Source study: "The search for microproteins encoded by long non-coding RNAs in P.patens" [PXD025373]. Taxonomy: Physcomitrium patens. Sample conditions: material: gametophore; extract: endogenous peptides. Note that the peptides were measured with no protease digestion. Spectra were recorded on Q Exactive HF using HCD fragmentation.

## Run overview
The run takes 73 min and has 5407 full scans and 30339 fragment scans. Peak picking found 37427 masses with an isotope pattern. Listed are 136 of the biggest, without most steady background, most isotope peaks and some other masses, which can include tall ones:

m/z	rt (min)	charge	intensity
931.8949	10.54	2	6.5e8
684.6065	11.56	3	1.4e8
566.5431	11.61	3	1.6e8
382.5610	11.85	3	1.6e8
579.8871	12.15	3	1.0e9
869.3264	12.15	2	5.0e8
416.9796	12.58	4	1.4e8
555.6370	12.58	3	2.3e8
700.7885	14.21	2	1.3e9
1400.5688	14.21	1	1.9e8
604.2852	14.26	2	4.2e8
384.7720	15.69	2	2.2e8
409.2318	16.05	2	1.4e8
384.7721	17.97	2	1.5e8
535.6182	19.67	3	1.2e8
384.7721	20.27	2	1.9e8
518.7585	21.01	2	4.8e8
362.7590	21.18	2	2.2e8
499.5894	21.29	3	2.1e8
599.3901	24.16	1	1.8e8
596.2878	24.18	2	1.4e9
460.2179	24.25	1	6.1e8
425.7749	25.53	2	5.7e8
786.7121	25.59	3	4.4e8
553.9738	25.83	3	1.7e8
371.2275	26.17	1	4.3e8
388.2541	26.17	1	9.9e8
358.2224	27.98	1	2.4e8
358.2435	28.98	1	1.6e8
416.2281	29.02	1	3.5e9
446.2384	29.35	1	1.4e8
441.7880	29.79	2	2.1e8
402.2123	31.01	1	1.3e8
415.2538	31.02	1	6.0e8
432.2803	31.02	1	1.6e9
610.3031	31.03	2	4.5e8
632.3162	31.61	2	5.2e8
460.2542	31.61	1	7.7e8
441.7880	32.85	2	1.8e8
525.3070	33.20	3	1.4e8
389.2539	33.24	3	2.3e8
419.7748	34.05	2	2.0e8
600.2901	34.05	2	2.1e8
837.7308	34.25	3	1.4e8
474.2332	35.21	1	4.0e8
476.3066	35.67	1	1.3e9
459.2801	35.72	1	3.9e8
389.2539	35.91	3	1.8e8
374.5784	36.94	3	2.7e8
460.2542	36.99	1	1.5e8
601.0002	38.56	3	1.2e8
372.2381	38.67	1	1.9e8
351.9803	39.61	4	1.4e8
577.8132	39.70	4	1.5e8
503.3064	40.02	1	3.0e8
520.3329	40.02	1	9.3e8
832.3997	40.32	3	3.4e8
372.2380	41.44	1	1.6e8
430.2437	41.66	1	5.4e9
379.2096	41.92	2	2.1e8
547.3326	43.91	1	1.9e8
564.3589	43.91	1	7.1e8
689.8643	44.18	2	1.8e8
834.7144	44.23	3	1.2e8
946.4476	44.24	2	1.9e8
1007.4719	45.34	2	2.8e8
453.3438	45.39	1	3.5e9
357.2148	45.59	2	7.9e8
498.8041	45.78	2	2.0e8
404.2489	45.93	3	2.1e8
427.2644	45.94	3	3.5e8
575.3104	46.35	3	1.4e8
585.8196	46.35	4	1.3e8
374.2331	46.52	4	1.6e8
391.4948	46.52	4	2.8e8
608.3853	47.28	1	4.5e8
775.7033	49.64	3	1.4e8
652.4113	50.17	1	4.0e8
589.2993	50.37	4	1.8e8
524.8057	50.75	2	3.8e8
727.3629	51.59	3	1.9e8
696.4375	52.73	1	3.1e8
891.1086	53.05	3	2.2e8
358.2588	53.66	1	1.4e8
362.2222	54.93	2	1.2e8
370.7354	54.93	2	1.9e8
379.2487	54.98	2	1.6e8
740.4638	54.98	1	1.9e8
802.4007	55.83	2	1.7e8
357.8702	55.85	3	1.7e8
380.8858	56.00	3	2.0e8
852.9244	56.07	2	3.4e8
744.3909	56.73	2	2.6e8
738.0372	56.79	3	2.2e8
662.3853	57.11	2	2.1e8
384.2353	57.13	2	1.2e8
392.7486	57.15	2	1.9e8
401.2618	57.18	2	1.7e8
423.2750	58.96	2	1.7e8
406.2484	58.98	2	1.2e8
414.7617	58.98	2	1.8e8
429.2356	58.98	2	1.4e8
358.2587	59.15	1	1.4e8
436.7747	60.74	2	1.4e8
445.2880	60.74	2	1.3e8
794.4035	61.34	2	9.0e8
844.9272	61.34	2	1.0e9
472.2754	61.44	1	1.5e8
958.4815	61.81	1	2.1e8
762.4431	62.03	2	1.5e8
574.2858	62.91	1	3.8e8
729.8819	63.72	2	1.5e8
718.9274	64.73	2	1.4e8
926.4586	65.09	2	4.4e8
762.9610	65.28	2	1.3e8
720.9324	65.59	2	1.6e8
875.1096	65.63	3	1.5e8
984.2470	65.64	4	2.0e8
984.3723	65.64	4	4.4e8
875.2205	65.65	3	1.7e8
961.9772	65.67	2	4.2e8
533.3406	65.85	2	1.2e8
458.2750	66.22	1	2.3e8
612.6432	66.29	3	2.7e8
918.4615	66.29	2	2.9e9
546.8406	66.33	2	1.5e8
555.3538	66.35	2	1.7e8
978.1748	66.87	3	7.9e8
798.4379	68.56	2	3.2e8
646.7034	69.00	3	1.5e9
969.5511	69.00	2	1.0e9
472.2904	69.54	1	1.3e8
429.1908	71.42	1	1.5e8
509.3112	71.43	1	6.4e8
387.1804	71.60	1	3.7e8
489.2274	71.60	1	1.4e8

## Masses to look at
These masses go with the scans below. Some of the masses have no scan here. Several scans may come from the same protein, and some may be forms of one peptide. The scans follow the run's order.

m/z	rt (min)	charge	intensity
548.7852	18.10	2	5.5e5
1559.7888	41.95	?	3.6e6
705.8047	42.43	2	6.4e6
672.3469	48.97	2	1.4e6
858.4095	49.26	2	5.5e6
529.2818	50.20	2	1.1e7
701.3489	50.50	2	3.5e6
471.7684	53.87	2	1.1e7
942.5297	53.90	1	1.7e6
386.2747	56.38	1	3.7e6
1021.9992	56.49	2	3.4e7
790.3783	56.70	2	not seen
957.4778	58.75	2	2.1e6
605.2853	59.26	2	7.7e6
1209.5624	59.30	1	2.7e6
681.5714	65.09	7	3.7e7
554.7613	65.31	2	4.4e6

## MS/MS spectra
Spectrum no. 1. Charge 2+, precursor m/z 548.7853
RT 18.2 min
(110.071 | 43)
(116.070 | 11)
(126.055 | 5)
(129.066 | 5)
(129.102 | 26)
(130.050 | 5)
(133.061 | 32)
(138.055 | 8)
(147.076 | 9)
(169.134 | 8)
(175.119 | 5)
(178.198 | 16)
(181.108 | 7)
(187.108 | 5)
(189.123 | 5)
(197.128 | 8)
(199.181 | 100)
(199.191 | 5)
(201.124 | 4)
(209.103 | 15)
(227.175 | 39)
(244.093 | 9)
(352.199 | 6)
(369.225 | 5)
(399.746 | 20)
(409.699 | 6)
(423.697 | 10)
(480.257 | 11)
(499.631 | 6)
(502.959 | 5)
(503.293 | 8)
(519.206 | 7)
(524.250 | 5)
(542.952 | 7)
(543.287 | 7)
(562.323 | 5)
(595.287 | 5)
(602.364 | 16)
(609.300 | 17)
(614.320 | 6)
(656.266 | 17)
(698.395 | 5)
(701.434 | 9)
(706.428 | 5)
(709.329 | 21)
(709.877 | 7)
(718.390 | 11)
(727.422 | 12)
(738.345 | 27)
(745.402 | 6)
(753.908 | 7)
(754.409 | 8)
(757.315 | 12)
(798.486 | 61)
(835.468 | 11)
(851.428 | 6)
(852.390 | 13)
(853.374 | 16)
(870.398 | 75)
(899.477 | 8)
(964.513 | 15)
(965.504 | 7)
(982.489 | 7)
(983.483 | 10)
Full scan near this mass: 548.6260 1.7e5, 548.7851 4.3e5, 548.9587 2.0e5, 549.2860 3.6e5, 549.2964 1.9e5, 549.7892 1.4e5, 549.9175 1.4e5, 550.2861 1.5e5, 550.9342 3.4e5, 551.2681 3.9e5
Candidate: IILTHQEEN - 0.99
Explained peaks:
110.071: imm. H
133.061: y1
199.181: a2
227.175: b2
244.093: y2-H2O
352.199: internal LTH
480.257: internal LTHQ
519.206: y4
656.266: y5
706.428: b6
757.315: y6
835.468: b7
852.390: y7-H2O
853.374: y7-NH3
870.398: y7
964.513: b8
983.483: y8

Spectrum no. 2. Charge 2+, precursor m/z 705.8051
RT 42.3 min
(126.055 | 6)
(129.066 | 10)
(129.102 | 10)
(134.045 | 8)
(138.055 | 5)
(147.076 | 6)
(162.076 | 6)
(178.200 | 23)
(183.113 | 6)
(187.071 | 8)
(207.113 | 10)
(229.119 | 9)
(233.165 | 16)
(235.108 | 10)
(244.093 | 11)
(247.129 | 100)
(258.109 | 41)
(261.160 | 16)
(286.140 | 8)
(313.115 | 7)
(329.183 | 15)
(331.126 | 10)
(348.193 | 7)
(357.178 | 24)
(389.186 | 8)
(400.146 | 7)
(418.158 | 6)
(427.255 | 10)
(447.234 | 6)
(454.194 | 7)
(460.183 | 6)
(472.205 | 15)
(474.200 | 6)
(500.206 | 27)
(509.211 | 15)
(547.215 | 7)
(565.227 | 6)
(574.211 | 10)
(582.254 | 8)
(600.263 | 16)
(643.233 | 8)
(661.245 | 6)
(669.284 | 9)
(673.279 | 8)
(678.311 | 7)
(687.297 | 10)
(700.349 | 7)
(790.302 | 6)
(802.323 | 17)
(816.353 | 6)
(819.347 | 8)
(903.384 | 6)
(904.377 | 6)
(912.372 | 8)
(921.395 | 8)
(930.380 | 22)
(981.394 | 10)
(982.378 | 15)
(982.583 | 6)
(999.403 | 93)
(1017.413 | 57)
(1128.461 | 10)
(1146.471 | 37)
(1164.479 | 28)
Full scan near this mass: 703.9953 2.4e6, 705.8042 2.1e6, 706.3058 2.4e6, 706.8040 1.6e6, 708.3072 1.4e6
Candidate: AGEVDQSDQSFLD - 0.99
Explained peaks:
129.066: b2
134.045: y1
187.071: internal GE
207.113: internal SF-CO
229.119: y2-H2O
233.165: internal FL-CO
235.108: internal SF
244.093: internal DQ
247.129: y2
258.109: b3
261.160: internal FL
286.140: internal GEV
313.115: internal DQS-H2O
329.183: a4
331.126: internal DQS
348.193: internal SFL
357.178: b4
418.158: internal SDQS
454.194: b5-H2O
472.205: b5
582.254: b6-H2O
600.263: b6
669.284: b7-H2O
687.297: b7
802.323: b8
912.372: b9-H2O
921.395: y8-H2O
930.380: b9
999.403: b10-H2O
1017.413: b10
1146.471: b11-H2O
1164.479: b11

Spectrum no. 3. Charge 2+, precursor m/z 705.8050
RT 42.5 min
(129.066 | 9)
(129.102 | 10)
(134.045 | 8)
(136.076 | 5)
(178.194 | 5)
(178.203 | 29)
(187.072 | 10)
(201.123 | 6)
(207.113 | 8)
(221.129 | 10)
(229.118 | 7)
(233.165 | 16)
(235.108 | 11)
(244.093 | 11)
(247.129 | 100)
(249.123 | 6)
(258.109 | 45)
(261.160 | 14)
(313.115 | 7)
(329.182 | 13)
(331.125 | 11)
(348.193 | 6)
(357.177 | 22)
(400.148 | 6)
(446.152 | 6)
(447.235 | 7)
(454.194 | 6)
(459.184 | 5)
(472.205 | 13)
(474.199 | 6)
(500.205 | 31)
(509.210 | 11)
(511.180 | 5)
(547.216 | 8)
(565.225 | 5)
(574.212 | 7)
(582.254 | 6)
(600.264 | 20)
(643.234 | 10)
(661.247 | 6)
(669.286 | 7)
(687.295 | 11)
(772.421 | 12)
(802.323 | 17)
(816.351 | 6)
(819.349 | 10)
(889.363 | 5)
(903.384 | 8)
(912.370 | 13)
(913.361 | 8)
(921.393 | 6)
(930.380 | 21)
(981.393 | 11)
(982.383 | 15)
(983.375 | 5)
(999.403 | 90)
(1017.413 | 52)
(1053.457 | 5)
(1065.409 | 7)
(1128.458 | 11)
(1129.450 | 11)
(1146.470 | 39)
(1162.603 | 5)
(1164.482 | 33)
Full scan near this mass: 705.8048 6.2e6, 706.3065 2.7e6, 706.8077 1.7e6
Same precursor as scan 2 and at about the same time. Recurring here: that scan's b6, b7, b8, b9, b10, b11, y1 and y2.
Candidate: AGEVDQSDQSFLD - 0.99
Explained peaks:
129.066: b2
134.045: y1
187.072: internal GE
207.113: internal SF-CO
229.118: y2-H2O
233.165: internal FL-CO
235.108: internal SF
244.093: internal DQ
247.129: y2
258.109: b3
261.160: internal FL
313.115: internal DQS-H2O
329.182: a4
331.125: internal DQS
348.193: internal SFL
357.177: b4
446.152: internal DQSD
454.194: b5-H2O
459.184: internal QSDQ
472.205: b5
582.254: b6-H2O
600.264: b6
669.286: b7-H2O
687.295: b7
802.323: b8
912.370: b9-H2O
913.361: b9-NH3
921.393: y8-H2O
930.380: b9
999.403: b10-H2O
1017.413: b10
1146.470: b11-H2O
1164.482: b11

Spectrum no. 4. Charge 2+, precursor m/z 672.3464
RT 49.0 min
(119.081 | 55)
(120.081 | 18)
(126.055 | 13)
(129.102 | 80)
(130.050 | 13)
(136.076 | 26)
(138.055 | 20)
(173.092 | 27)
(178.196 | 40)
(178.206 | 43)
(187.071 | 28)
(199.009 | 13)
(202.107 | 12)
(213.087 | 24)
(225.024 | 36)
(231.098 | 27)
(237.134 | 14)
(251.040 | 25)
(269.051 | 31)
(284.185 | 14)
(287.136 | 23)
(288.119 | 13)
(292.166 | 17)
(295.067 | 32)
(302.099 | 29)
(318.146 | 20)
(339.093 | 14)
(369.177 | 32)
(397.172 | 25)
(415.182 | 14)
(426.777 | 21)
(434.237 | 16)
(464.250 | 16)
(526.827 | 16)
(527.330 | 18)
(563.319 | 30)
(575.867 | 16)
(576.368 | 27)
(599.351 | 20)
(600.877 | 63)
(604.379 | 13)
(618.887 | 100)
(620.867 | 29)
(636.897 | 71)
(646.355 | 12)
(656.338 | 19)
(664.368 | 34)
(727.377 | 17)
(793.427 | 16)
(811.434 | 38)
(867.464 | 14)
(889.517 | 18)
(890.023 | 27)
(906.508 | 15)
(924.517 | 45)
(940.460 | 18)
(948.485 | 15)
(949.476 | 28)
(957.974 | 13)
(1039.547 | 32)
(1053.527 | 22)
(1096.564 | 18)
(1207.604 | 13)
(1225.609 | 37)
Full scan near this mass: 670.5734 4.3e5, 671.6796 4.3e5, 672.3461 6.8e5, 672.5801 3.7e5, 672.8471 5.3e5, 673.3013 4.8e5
Candidate: ATYKVTFLDGET-[Amidated] - 0.99
Explained peaks:
119.081: y1
120.081: imm. F
136.076: imm. Y
173.092: b2
287.136: y3-H2O
302.099: internal DGE
318.146: b3-H2O
415.182: internal LDGE
464.250: b4
563.319: b5
646.355: b6-H2O
664.368: b6
793.427: b7-H2O
811.434: b7
906.508: b8-H2O
924.517: b8
1039.547: b9
1096.564: b10
1207.604: b11-H2O
1225.609: b11

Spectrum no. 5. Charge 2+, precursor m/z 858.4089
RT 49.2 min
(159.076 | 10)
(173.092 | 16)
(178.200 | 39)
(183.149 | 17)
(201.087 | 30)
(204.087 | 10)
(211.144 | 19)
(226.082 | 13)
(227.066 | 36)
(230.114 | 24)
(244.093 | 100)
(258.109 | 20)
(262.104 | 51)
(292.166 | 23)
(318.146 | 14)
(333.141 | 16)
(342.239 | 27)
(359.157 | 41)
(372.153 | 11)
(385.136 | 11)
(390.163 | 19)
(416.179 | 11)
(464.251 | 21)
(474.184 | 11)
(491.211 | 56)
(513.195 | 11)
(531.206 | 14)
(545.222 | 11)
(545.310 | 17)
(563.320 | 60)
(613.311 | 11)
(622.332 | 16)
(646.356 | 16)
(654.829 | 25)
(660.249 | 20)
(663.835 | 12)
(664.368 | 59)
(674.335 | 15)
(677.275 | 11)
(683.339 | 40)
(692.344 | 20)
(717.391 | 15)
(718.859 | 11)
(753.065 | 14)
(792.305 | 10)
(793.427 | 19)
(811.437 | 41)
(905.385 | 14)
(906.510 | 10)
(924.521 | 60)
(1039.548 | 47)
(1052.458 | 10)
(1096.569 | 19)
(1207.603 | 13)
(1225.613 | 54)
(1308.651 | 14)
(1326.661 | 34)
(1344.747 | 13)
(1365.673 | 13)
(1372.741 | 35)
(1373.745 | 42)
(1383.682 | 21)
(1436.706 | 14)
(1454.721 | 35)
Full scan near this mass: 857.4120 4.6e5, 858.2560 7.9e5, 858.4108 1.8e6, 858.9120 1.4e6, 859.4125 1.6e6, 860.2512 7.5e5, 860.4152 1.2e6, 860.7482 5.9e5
Relative to scan 4, the neutral mass is about 372.12 Da heavier. The peaks in common include scan 4's b4, b5, b6, b7, b8, b9, b10 and b11. Moved by the same mass: that scan's y1 to 491.211 (y5 here).
Candidate: ATYKVTFLDGETGAEN - 0.99
Explained peaks:
159.076: internal TG
173.092: b2
201.087: internal AE
230.114: internal TGA
244.093: y2-H2O
258.109: internal GAE
262.104: y2
292.166: internal YK
318.146: b3-H2O
333.141: y3
359.157: internal ETGA
372.153: y4-H2O
390.163: y4
464.251: b4
474.184: y5-NH3
491.211: y5
545.310: b5-H2O
563.320: b5
613.311: b11++
646.356: b6-H2O
654.829: b12-H2O++
660.249: y7-NH3
663.835: b12++
664.368: b6
677.275: y7
683.339: b13-H2O++
692.344: b13++
718.859: b14-H2O++
792.305: y8
793.427: b7-H2O
811.437: b7
905.385: y9
906.510: b8-H2O
924.521: b8
1039.548: b9
1052.458: y10
1096.569: b10
1207.603: b11-H2O
1225.613: b11
1308.651: b12-H2O
1326.661: b12
1365.673: b13-H2O
1383.682: b13
1436.706: b14-H2O
1454.721: b14

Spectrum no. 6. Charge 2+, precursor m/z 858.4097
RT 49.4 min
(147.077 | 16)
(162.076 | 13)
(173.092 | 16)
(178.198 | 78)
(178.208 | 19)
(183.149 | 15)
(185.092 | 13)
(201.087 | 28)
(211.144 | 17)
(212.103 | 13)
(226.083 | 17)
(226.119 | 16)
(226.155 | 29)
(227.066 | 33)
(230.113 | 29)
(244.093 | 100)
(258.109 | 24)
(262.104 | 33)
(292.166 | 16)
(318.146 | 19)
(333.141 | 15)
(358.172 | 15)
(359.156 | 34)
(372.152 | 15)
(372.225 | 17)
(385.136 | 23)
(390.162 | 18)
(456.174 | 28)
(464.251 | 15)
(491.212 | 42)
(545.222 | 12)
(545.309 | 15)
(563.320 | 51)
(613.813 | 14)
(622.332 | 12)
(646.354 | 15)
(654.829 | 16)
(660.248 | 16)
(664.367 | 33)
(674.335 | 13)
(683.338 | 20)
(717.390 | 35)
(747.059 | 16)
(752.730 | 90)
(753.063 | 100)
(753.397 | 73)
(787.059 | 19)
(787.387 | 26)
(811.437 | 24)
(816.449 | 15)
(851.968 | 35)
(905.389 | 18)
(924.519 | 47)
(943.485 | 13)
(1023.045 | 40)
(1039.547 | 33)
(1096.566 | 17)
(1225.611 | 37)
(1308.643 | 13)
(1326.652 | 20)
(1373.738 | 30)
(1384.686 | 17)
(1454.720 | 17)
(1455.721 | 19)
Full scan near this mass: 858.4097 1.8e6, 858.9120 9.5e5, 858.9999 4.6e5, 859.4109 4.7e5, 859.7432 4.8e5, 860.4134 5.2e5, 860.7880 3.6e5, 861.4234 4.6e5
The same precursor as scan 5 and at about the same time. Shared peaks include scan 5's b11, b12, b14, y2, y3, y4, y5 and y9.
Candidate: ATYKVTFLDGETGAEN - 0.99
Explained peaks:
173.092: b2
212.103: internal TGA-H2O
230.113: internal TGA
244.093: y2-H2O
258.109: internal GAE
262.104: y2
318.146: b3-H2O
333.141: y3
359.156: internal ETGA
372.152: y4-H2O
390.162: y4
464.251: b4
491.212: y5
545.309: b5-H2O
563.320: b5
646.354: b6-H2O
654.829: b12-H2O++
660.248: y7-NH3
664.367: b6
683.338: b13-H2O++
811.437: b7
905.389: y9
924.519: b8
1039.547: b9
1096.566: b10
1225.611: b11
1308.643: b12-H2O
1326.652: b12
1454.720: b14
1455.721: b14 M+1

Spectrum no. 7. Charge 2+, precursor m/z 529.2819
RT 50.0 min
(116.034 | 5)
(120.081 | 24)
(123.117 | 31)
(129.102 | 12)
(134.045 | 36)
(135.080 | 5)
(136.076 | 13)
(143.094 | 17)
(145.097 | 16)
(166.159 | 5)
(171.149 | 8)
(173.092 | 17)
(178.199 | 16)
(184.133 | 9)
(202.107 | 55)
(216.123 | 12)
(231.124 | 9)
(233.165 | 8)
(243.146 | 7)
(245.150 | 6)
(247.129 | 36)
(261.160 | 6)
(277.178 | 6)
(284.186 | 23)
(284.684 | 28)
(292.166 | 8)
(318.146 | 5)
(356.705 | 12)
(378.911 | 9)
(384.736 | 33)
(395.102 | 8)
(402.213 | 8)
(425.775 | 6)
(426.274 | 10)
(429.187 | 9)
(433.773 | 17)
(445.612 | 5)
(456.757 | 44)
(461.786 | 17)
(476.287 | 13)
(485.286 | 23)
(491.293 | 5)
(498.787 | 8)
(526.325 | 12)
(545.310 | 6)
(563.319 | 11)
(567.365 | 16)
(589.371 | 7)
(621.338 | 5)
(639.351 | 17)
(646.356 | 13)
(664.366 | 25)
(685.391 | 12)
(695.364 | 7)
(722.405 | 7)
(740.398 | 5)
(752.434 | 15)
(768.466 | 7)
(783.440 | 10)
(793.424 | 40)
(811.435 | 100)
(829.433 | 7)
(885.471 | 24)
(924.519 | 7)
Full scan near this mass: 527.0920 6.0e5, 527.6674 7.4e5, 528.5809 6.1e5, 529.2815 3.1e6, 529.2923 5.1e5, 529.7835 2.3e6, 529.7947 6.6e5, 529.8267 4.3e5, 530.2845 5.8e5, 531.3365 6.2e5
Against scan 5, the neutral mass is about 658.25 Da lighter. The peaks in common include scan 5's b2, b5, b6, b7 and b8. Shifted by that mass: scan 5's y9 to 247.129 (y2 here).
Candidate: ATYKVTFLD - 0.95
Explained peaks:
116.034: y1-H2O
120.081: imm. F
134.045: y1
136.076: imm. Y
145.097: a2
173.092: b2
247.129: y2
318.146: b3-H2O
476.287: internal KVTF
545.310: b5-H2O
563.319: b5
646.356: b6-H2O
664.366: b6
722.405: y6
783.440: a7
793.424: b7-H2O
811.435: b7
885.471: y7
924.519: b8

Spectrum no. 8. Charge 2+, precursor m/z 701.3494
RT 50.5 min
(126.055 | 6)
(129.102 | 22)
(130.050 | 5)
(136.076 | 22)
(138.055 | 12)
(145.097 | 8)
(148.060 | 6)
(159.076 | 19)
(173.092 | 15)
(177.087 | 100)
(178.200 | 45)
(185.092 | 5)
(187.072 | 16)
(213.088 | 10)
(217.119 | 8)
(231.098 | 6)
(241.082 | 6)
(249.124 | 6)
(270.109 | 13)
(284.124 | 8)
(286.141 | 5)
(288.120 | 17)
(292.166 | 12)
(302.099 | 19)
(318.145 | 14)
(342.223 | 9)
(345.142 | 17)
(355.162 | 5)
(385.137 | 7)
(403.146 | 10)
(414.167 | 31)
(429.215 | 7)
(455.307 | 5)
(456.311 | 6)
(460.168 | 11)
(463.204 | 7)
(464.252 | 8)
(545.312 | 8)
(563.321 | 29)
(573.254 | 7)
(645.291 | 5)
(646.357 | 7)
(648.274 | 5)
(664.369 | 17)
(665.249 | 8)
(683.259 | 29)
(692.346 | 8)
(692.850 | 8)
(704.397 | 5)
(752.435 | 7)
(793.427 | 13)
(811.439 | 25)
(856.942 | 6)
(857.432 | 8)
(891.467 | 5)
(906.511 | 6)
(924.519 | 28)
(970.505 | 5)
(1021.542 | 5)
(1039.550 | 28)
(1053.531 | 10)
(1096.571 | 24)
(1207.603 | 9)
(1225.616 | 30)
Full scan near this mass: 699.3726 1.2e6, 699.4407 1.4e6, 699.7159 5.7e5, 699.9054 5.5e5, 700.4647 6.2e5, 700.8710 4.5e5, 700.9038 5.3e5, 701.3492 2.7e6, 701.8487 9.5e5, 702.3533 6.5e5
Against scan 5, this peptide measures about 314.12 Da lighter. Recurring here: that scan's b4, b5, b6, b7, b8, b9, b10 and b11. Moved by the same mass: scan 5's y5 to 177.087 (y2 here).
Candidate: ATYKVTFLDGETG - 0.99
Explained peaks:
136.076: imm. Y
145.097: a2
159.076: y2-H2O
173.092: b2
177.087: y2
187.072: internal GE
213.088: internal ET-H2O
231.098: internal ET
249.124: internal TF
286.141: internal LDG
288.120: y3-H2O
292.166: internal YK
302.099: internal DGE
318.145: b3-H2O
345.142: y4-H2O
403.146: internal DGET
460.168: y5-H2O
464.252: b4
545.312: b5-H2O
563.321: b5
573.254: y6-H2O
646.357: b6-H2O
664.369: b6
692.346: parent-H2O++
692.850: parent-H2O++ M+1
793.427: b7-H2O
811.439: b7
906.511: b8-H2O
924.519: b8
1021.542: b9-H2O
1039.550: b9
1096.571: b10
1207.603: b11-H2O
1225.616: b11

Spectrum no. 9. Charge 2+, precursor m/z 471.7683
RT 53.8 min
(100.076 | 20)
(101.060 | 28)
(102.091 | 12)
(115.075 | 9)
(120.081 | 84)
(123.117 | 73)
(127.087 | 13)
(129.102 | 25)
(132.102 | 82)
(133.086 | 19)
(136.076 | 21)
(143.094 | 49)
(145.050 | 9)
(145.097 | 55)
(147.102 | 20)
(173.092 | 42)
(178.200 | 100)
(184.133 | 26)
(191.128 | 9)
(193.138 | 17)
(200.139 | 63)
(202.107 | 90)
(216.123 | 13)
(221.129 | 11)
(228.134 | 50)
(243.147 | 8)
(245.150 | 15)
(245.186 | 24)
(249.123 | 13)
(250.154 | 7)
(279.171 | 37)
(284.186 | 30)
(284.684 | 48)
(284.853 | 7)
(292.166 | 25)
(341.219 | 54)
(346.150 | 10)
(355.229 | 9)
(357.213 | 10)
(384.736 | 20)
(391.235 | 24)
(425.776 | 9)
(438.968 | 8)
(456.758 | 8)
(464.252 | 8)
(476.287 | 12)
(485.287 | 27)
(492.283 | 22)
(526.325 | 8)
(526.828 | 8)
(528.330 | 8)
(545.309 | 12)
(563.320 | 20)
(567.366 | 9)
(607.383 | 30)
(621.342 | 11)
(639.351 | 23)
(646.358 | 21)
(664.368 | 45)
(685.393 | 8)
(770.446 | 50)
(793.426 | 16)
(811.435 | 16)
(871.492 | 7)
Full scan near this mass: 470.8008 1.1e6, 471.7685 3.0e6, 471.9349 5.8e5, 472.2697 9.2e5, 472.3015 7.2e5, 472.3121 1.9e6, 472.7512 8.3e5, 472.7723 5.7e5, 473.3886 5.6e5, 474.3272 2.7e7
Against scan 7, the neutral mass is about 115.03 Da lighter. Shared peaks include that scan's b2, b5, b6 and b7. Shifted by that mass: scan 7's y2 to 132.102 (y1 here), y6 to 607.383 (y5 here), y7 to 770.446 (y6 here).
Candidate: ATYKVTFL - 0.99
Explained peaks:
120.081: imm. F
132.102: y1
136.076: imm. Y
145.097: a2
173.092: b2
279.171: y2
391.235: internal YKV
464.252: b4
476.287: internal KVTF
492.283: internal TYKV
545.309: b5-H2O
563.320: b5
607.383: y5
646.358: b6-H2O
664.368: b6
770.446: y6
793.426: b7-H2O
811.435: b7
871.492: y7

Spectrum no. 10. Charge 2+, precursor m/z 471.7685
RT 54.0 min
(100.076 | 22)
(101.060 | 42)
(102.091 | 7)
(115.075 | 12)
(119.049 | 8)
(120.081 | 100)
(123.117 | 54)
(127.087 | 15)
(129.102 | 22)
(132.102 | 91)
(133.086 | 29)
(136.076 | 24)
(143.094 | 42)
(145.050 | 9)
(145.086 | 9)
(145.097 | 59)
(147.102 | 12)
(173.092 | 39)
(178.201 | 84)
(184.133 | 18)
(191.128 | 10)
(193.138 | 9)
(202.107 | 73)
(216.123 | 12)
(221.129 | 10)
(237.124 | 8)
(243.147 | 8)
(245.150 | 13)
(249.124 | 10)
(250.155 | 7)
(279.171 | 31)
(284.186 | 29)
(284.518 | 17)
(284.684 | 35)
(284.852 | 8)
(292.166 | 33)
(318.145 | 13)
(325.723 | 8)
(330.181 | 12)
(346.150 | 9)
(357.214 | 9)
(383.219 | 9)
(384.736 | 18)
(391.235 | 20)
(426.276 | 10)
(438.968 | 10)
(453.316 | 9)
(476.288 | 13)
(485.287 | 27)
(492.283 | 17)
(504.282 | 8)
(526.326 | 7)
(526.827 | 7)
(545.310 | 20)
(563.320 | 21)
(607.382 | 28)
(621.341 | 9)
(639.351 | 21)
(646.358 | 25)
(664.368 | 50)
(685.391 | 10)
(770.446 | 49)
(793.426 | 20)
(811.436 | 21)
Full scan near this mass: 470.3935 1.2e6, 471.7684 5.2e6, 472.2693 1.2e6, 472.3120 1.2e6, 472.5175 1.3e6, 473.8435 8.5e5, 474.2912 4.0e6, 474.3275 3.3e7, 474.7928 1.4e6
The same precursor as scan 9 and at about the same time. Shared peaks include that scan's b2, b5, b6, b7, y1, y2, y5 and y6.
Candidate: ATYKVTFL - 0.90
Explained peaks:
120.081: imm. F
132.102: y1
136.076: imm. Y
145.097: a2
173.092: b2
279.171: y2
318.145: b3-H2O
391.235: internal YKV
476.288: internal KVTF
492.283: internal TYKV
545.310: b5-H2O
563.320: b5
607.382: y5
646.358: b6-H2O
664.368: b6
770.446: y6
793.426: b7-H2O
811.436: b7

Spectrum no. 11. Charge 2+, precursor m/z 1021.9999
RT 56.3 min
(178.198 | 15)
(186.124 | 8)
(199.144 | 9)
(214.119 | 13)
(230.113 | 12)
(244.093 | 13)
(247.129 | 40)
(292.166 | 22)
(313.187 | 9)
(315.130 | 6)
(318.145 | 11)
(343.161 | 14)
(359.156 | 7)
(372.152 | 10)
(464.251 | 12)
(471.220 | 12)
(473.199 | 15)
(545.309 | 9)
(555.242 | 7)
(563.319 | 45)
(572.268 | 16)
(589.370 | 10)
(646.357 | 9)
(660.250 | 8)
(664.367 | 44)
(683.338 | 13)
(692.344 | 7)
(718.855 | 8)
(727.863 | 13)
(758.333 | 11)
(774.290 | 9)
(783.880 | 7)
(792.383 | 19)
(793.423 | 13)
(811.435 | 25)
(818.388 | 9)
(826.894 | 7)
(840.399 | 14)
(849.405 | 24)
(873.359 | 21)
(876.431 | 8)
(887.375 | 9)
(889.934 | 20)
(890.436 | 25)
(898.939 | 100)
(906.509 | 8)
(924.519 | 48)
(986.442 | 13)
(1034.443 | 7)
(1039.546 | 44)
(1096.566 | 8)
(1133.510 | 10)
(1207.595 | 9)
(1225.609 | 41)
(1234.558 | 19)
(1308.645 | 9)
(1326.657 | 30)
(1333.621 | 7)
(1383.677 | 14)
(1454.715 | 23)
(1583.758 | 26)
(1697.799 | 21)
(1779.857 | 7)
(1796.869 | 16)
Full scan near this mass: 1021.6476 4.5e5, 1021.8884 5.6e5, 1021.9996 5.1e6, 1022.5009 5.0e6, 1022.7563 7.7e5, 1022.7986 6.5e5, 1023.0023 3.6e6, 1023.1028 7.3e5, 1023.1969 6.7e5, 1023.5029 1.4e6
Against scan 6, this peptide measures about 327.18 Da heavier. Recurring here: that scan's b6, b7, b8, b9, b10, b11, b12 and b14. Moved by the same mass: that scan's y5 to 818.388 (y8 here).
Candidate: ATYKVTFLDGETGAENVVE - 0.99
Explained peaks:
186.124: internal NV-CO
199.144: internal VV
214.119: internal NV
230.113: internal TGA
244.093: internal EN
247.129: y2
292.166: internal YK
313.187: internal NVV
315.130: internal AEN
318.145: b3-H2O
343.161: internal ENV
359.156: internal ETGA
372.152: internal GAEN
464.251: b4
545.309: b5-H2O
563.319: b5
646.357: b6-H2O
664.367: b6
683.338: b13-H2O++
692.344: b13++
718.855: b14-H2O++
727.863: b14++
792.383: b15++
793.423: b7-H2O
811.435: b7
818.388: y8
840.399: b16-H2O++
849.405: b16++
889.934: b17-H2O++
890.436: b17-H2O++ M+1
898.939: b17++
906.509: b8-H2O
924.519: b8
986.442: y10-H2O
1039.546: b9
1096.566: b10
1207.595: b11-H2O
1225.609: b11
1308.645: b12-H2O
1326.657: b12
1383.677: b13
1454.715: b14
1583.758: b15
1697.799: b16
1779.857: b17-NH3
1796.869: b17

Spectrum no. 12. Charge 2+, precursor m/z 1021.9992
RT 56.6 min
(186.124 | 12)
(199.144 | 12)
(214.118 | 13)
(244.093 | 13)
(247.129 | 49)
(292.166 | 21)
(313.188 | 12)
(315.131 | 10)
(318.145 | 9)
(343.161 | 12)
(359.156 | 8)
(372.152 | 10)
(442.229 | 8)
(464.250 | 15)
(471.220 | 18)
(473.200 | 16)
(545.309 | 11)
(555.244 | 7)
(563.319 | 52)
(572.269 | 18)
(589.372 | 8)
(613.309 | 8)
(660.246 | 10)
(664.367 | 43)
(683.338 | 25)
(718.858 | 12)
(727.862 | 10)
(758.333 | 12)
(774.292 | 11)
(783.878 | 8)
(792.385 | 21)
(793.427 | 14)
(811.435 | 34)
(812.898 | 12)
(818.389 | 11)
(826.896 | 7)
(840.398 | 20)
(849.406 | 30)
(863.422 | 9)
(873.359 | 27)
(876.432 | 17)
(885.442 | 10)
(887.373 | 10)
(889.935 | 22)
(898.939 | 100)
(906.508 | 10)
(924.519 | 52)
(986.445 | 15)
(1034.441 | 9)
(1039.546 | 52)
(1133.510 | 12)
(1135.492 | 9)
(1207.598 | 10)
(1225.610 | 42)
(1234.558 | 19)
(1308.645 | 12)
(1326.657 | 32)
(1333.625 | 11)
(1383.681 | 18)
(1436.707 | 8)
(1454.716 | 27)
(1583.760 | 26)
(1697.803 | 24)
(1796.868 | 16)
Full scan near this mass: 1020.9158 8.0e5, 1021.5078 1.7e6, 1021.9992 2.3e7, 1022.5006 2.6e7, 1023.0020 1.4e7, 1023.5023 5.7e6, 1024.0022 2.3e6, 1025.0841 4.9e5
The same precursor as scan 11 and at about the same time. Recurring here: that scan's b15, b15++, b16, b16++, b17, b17++, y2 and y8.
Candidate: ATYKVTFLDGETGAENVVE - 0.99
Explained peaks:
186.124: internal NV-CO
199.144: internal VV
214.118: internal NV
244.093: internal EN
247.129: y2
292.166: internal YK
313.188: internal NVV
315.131: internal AEN
318.145: b3-H2O
343.161: internal ENV
359.156: internal ETGA
372.152: internal GAEN
442.229: y4-H2O
464.250: b4
545.309: b5-H2O
563.319: b5
613.309: b11++
664.367: b6
683.338: b13-H2O++
718.858: b14-H2O++
727.862: b14++
792.385: b15++
793.427: b7-H2O
811.435: b7
818.389: y8
840.398: b16-H2O++
849.406: b16++
889.935: b17-H2O++
898.939: b17++
906.508: b8-H2O
924.519: b8
986.445: y10-H2O
1039.546: b9
1207.598: b11-H2O
1225.610: b11
1308.645: b12-H2O
1326.657: b12
1383.681: b13
1436.707: b14-H2O
1454.716: b14
1583.760: b15
1697.803: b16
1796.868: b17

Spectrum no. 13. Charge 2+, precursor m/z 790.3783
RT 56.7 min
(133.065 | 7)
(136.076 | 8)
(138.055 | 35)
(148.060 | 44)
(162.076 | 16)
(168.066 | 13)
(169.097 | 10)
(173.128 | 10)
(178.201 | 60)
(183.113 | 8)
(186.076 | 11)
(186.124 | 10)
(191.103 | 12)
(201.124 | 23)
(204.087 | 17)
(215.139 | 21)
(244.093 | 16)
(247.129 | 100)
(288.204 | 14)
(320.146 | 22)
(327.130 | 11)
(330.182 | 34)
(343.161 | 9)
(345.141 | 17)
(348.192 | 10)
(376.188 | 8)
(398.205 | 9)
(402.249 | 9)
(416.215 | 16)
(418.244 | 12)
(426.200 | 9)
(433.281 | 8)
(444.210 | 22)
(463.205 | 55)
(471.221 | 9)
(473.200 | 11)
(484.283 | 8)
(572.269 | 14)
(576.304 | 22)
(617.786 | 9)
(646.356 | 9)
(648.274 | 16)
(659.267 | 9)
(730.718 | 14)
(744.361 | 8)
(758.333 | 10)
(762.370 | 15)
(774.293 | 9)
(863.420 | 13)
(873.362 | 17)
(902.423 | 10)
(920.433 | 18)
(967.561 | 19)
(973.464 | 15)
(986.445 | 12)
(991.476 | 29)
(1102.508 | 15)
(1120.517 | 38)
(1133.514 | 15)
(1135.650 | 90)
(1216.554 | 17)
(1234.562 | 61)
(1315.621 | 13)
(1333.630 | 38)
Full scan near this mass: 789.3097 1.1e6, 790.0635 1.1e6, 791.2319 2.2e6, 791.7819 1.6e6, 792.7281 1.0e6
Relative to scan 12, this peptide measures about 463.24 Da lighter. Shared peaks include scan 12's y2. Shifted by that mass: that scan's b6 to 201.124 (b2 here), b7 to 348.192 (b3 here), b9 to 576.304 (b5 here), b11 to 762.370 (b7 here), b12 to 863.420 (b8 here).
Candidate: VTFLDGETGAENVVE - 0.99
Explained peaks:
148.060: y1
173.128: a2
183.113: b2-H2O
201.124: b2
244.093: internal EN
247.129: y2
330.182: b3-H2O
343.161: internal ENV
345.141: internal GETG
348.192: b3
376.188: internal FLD
576.304: b5
744.361: b7-H2O
762.370: b7
863.420: b8
902.423: b9-H2O
920.433: b9
973.464: b10-H2O
986.445: y10-H2O
991.476: b10
1102.508: b11-H2O
1120.517: b11
1216.554: b12-H2O
1234.562: b12
1315.621: b13-H2O
1333.630: b13

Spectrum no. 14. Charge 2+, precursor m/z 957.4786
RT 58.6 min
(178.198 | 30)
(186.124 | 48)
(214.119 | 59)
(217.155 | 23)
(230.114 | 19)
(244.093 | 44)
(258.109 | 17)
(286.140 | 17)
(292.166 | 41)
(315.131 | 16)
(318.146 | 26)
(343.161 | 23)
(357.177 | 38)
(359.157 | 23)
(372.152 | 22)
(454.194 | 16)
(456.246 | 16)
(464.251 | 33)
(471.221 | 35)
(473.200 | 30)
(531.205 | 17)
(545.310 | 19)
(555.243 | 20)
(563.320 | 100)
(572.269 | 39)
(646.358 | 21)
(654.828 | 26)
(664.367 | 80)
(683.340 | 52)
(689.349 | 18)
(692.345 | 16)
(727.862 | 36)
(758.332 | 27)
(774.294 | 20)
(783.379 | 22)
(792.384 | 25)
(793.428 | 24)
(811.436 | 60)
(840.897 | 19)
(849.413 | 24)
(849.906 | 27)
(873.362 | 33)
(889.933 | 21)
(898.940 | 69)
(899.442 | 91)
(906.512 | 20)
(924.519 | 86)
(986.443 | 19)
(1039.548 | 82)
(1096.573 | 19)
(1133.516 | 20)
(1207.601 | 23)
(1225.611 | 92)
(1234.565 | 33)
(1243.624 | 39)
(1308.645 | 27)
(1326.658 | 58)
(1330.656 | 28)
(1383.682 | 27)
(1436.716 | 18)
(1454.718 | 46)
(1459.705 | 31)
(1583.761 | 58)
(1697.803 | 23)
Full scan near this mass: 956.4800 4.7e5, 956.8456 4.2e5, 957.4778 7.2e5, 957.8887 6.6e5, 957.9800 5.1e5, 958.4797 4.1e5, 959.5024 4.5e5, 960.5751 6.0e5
Against scan 12, the neutral mass is about 129.04 Da lighter. The peaks in common include that scan's b13, b14, b14++, b15, b15++, b16, b16++ and b17++. Moved by the same mass: scan 12's y8 to 689.349 (y7 here).
Candidate: ATYKVTFLDGETGAENVV - 0.99
Explained peaks:
186.124: internal NV-CO
214.119: internal NV
217.155: y2
230.114: internal TGA
244.093: internal EN
258.109: internal GAE
286.140: internal LDG
292.166: internal YK
315.131: internal AEN
318.146: b3-H2O
343.161: internal ENV
359.157: internal ETGA
372.152: internal GAEN
464.251: b4
545.310: b5-H2O
563.320: b5
646.358: b6-H2O
654.828: b12-H2O++
664.367: b6
683.340: b13-H2O++
689.349: y7
692.345: b13++
727.862: b14++
783.379: b15-H2O++
792.384: b15++
793.428: b7-H2O
811.436: b7
840.897: b16-NH3++
849.413: b16++
889.933: b17-H2O++
898.940: b17++
899.442: b17++ M+1
906.512: b8-H2O
924.519: b8
1039.548: b9
1096.573: b10
1207.601: b11-H2O
1225.611: b11
1308.645: b12-H2O
1326.658: b12
1383.682: b13
1436.716: b14-H2O
1454.718: b14
1583.761: b15
1697.803: b16

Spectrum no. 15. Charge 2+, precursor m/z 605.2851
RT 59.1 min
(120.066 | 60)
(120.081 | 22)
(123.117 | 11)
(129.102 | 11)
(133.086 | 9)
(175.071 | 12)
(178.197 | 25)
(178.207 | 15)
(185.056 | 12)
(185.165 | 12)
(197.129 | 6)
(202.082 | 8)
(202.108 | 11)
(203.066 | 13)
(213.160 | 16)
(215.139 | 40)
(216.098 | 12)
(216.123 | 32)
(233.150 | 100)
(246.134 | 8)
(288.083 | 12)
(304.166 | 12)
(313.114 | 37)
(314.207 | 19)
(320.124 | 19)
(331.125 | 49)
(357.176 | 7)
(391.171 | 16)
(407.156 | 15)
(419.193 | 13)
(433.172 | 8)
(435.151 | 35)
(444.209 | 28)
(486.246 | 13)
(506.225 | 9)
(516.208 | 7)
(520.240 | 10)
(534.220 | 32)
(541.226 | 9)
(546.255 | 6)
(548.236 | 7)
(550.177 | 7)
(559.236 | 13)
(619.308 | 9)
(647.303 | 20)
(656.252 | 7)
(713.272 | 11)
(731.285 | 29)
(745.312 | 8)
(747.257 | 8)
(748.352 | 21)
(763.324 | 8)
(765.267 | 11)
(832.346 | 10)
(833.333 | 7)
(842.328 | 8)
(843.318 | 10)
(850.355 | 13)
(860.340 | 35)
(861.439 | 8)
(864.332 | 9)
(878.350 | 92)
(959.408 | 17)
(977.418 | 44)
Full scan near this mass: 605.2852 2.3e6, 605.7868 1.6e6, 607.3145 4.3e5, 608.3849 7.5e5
Candidate: DSQIDDGFVLT - 0.99
Explained peaks:
120.066: y1
120.081: imm. F
175.071: a2
185.056: b2-H2O
185.165: internal VL-CO
203.066: b2
213.160: internal VL
215.139: y2-H2O
216.098: internal SQ
233.150: y2
288.083: internal DDG
304.166: internal GFV
313.114: b3-H2O
314.207: y3-H2O
320.124: internal DGF
331.125: b3
357.176: internal QID
419.193: internal DGFV
435.151: internal DDGF
444.209: b4
541.226: b5-H2O
559.236: b5
656.252: b6-H2O
713.272: b7-H2O
731.285: b7
748.352: y7-H2O
850.355: a8
860.340: b8-H2O
861.439: y8-H2O
878.350: b8
959.408: b9-H2O
977.418: b9

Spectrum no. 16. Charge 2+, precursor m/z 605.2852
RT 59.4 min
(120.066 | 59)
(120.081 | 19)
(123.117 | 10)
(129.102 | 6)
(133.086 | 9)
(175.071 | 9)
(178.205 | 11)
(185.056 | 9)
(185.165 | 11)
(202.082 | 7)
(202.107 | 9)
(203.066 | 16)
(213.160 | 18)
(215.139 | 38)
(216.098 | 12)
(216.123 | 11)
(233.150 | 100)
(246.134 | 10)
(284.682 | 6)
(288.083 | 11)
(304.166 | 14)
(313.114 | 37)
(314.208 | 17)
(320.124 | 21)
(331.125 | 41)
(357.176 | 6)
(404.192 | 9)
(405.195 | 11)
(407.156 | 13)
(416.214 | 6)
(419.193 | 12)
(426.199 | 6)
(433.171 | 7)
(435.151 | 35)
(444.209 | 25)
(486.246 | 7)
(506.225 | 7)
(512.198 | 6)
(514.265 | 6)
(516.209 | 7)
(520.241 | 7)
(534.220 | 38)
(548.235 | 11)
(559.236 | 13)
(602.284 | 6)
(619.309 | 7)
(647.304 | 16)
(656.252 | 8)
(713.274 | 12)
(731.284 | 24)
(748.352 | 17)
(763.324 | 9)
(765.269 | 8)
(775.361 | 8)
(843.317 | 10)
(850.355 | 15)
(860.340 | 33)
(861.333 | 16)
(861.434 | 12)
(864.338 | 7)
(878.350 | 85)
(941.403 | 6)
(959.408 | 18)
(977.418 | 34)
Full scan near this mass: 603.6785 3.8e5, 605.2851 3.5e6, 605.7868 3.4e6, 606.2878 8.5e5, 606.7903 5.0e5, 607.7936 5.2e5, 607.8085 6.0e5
The same precursor as scan 15 and at about the same time. Shared peaks include scan 15's b3, b4, b5, b7, b8, b9, y1 and y2.
Candidate: DSQIDDGFVLT - 0.99
Explained peaks:
120.066: y1
120.081: imm. F
175.071: a2
185.056: b2-H2O
185.165: internal VL-CO
203.066: b2
213.160: internal VL
215.139: y2-H2O
216.098: internal SQ
233.150: y2
288.083: internal DDG
304.166: internal GFV
313.114: b3-H2O
314.208: y3-H2O
320.124: internal DGF
331.125: b3
357.176: internal QID
416.214: a4
419.193: internal DGFV
426.199: b4-H2O
435.151: internal DDGF
444.209: b4
559.236: b5
656.252: b6-H2O
713.274: b7-H2O
731.284: b7
748.352: y7-H2O
850.355: a8
860.340: b8-H2O
861.333: b8-NH3
861.434: y8-H2O
878.350: b8
959.408: b9-H2O
977.418: b9

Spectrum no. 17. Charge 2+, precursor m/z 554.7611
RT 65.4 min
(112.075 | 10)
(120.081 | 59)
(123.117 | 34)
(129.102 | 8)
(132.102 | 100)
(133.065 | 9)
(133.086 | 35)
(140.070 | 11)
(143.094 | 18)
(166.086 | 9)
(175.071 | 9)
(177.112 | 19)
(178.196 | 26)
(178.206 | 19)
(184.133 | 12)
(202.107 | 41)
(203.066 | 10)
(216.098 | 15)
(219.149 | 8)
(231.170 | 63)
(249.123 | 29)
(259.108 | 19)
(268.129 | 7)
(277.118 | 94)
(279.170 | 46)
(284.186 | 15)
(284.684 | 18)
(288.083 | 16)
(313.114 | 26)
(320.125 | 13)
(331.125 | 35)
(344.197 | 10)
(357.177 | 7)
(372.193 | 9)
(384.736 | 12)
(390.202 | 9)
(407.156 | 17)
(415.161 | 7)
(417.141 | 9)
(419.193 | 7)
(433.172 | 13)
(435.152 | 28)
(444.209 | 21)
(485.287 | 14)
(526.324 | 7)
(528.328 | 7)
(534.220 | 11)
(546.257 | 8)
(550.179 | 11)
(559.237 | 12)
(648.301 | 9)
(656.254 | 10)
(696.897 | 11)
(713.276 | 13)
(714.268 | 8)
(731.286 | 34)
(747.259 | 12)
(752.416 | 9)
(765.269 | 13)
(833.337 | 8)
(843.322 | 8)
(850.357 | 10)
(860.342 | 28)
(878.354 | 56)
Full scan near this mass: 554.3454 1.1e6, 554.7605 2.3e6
Against scan 15, this peptide measures about 101.05 Da lighter. Shared peaks include scan 15's b2, b3, b4, b5, b7 and b8. Shifted by that mass: scan 15's y2 to 132.102 (y1 here).
Candidate: DSQIDDGFVL - 0.99
Explained peaks:
120.081: imm. F
132.102: y1
175.071: a2
203.066: b2
231.170: y2
288.083: internal DDG
313.114: b3-H2O
320.125: internal DGF
331.125: b3
357.177: internal QID
419.193: internal DGFV
435.152: internal DDGF
444.209: b4
559.237: b5
656.254: b6-H2O
713.276: b7-H2O
731.286: b7
850.357: a8
860.342: b8-H2O
878.354: b8

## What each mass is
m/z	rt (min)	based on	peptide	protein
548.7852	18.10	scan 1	IILTHQEEN	PETF
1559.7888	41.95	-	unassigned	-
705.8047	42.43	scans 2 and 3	AGEVDQSDQSFLD	PETF
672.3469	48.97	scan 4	ATYKVTFLDGET-[Amidated]	PETF
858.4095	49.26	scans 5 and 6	ATYKVTFLDGETGAEN	PETF
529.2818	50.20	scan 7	ATYKVTFLD	PETF
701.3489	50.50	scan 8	ATYKVTFLDGETG	PETF
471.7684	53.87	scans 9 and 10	ATYKVTFL	PETF
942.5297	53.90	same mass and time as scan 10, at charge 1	ATYKVTFL	PETF
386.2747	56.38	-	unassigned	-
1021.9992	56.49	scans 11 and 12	ATYKVTFLDGETGAENVVE	PETF
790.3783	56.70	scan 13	VTFLDGETGAENVVE	PETF
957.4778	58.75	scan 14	ATYKVTFLDGETGAENVV	PETF
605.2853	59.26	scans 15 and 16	DSQIDDGFVLT	PETF
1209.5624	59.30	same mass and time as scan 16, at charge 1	DSQIDDGFVLT	PETF
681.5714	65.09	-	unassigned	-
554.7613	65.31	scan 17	DSQIDDGFVL	PETF

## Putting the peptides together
- Scans 1, 2, 3, 4, 5, 6, 7, 8, 9, 10, 11, 12, 13, 14, 15, 16 and 17: 12 peptides of Ferredoxin, chloroplastic (PETF, O04166). These scans cover residues 49-67, 103-126 and 136-144 of its 145 residues.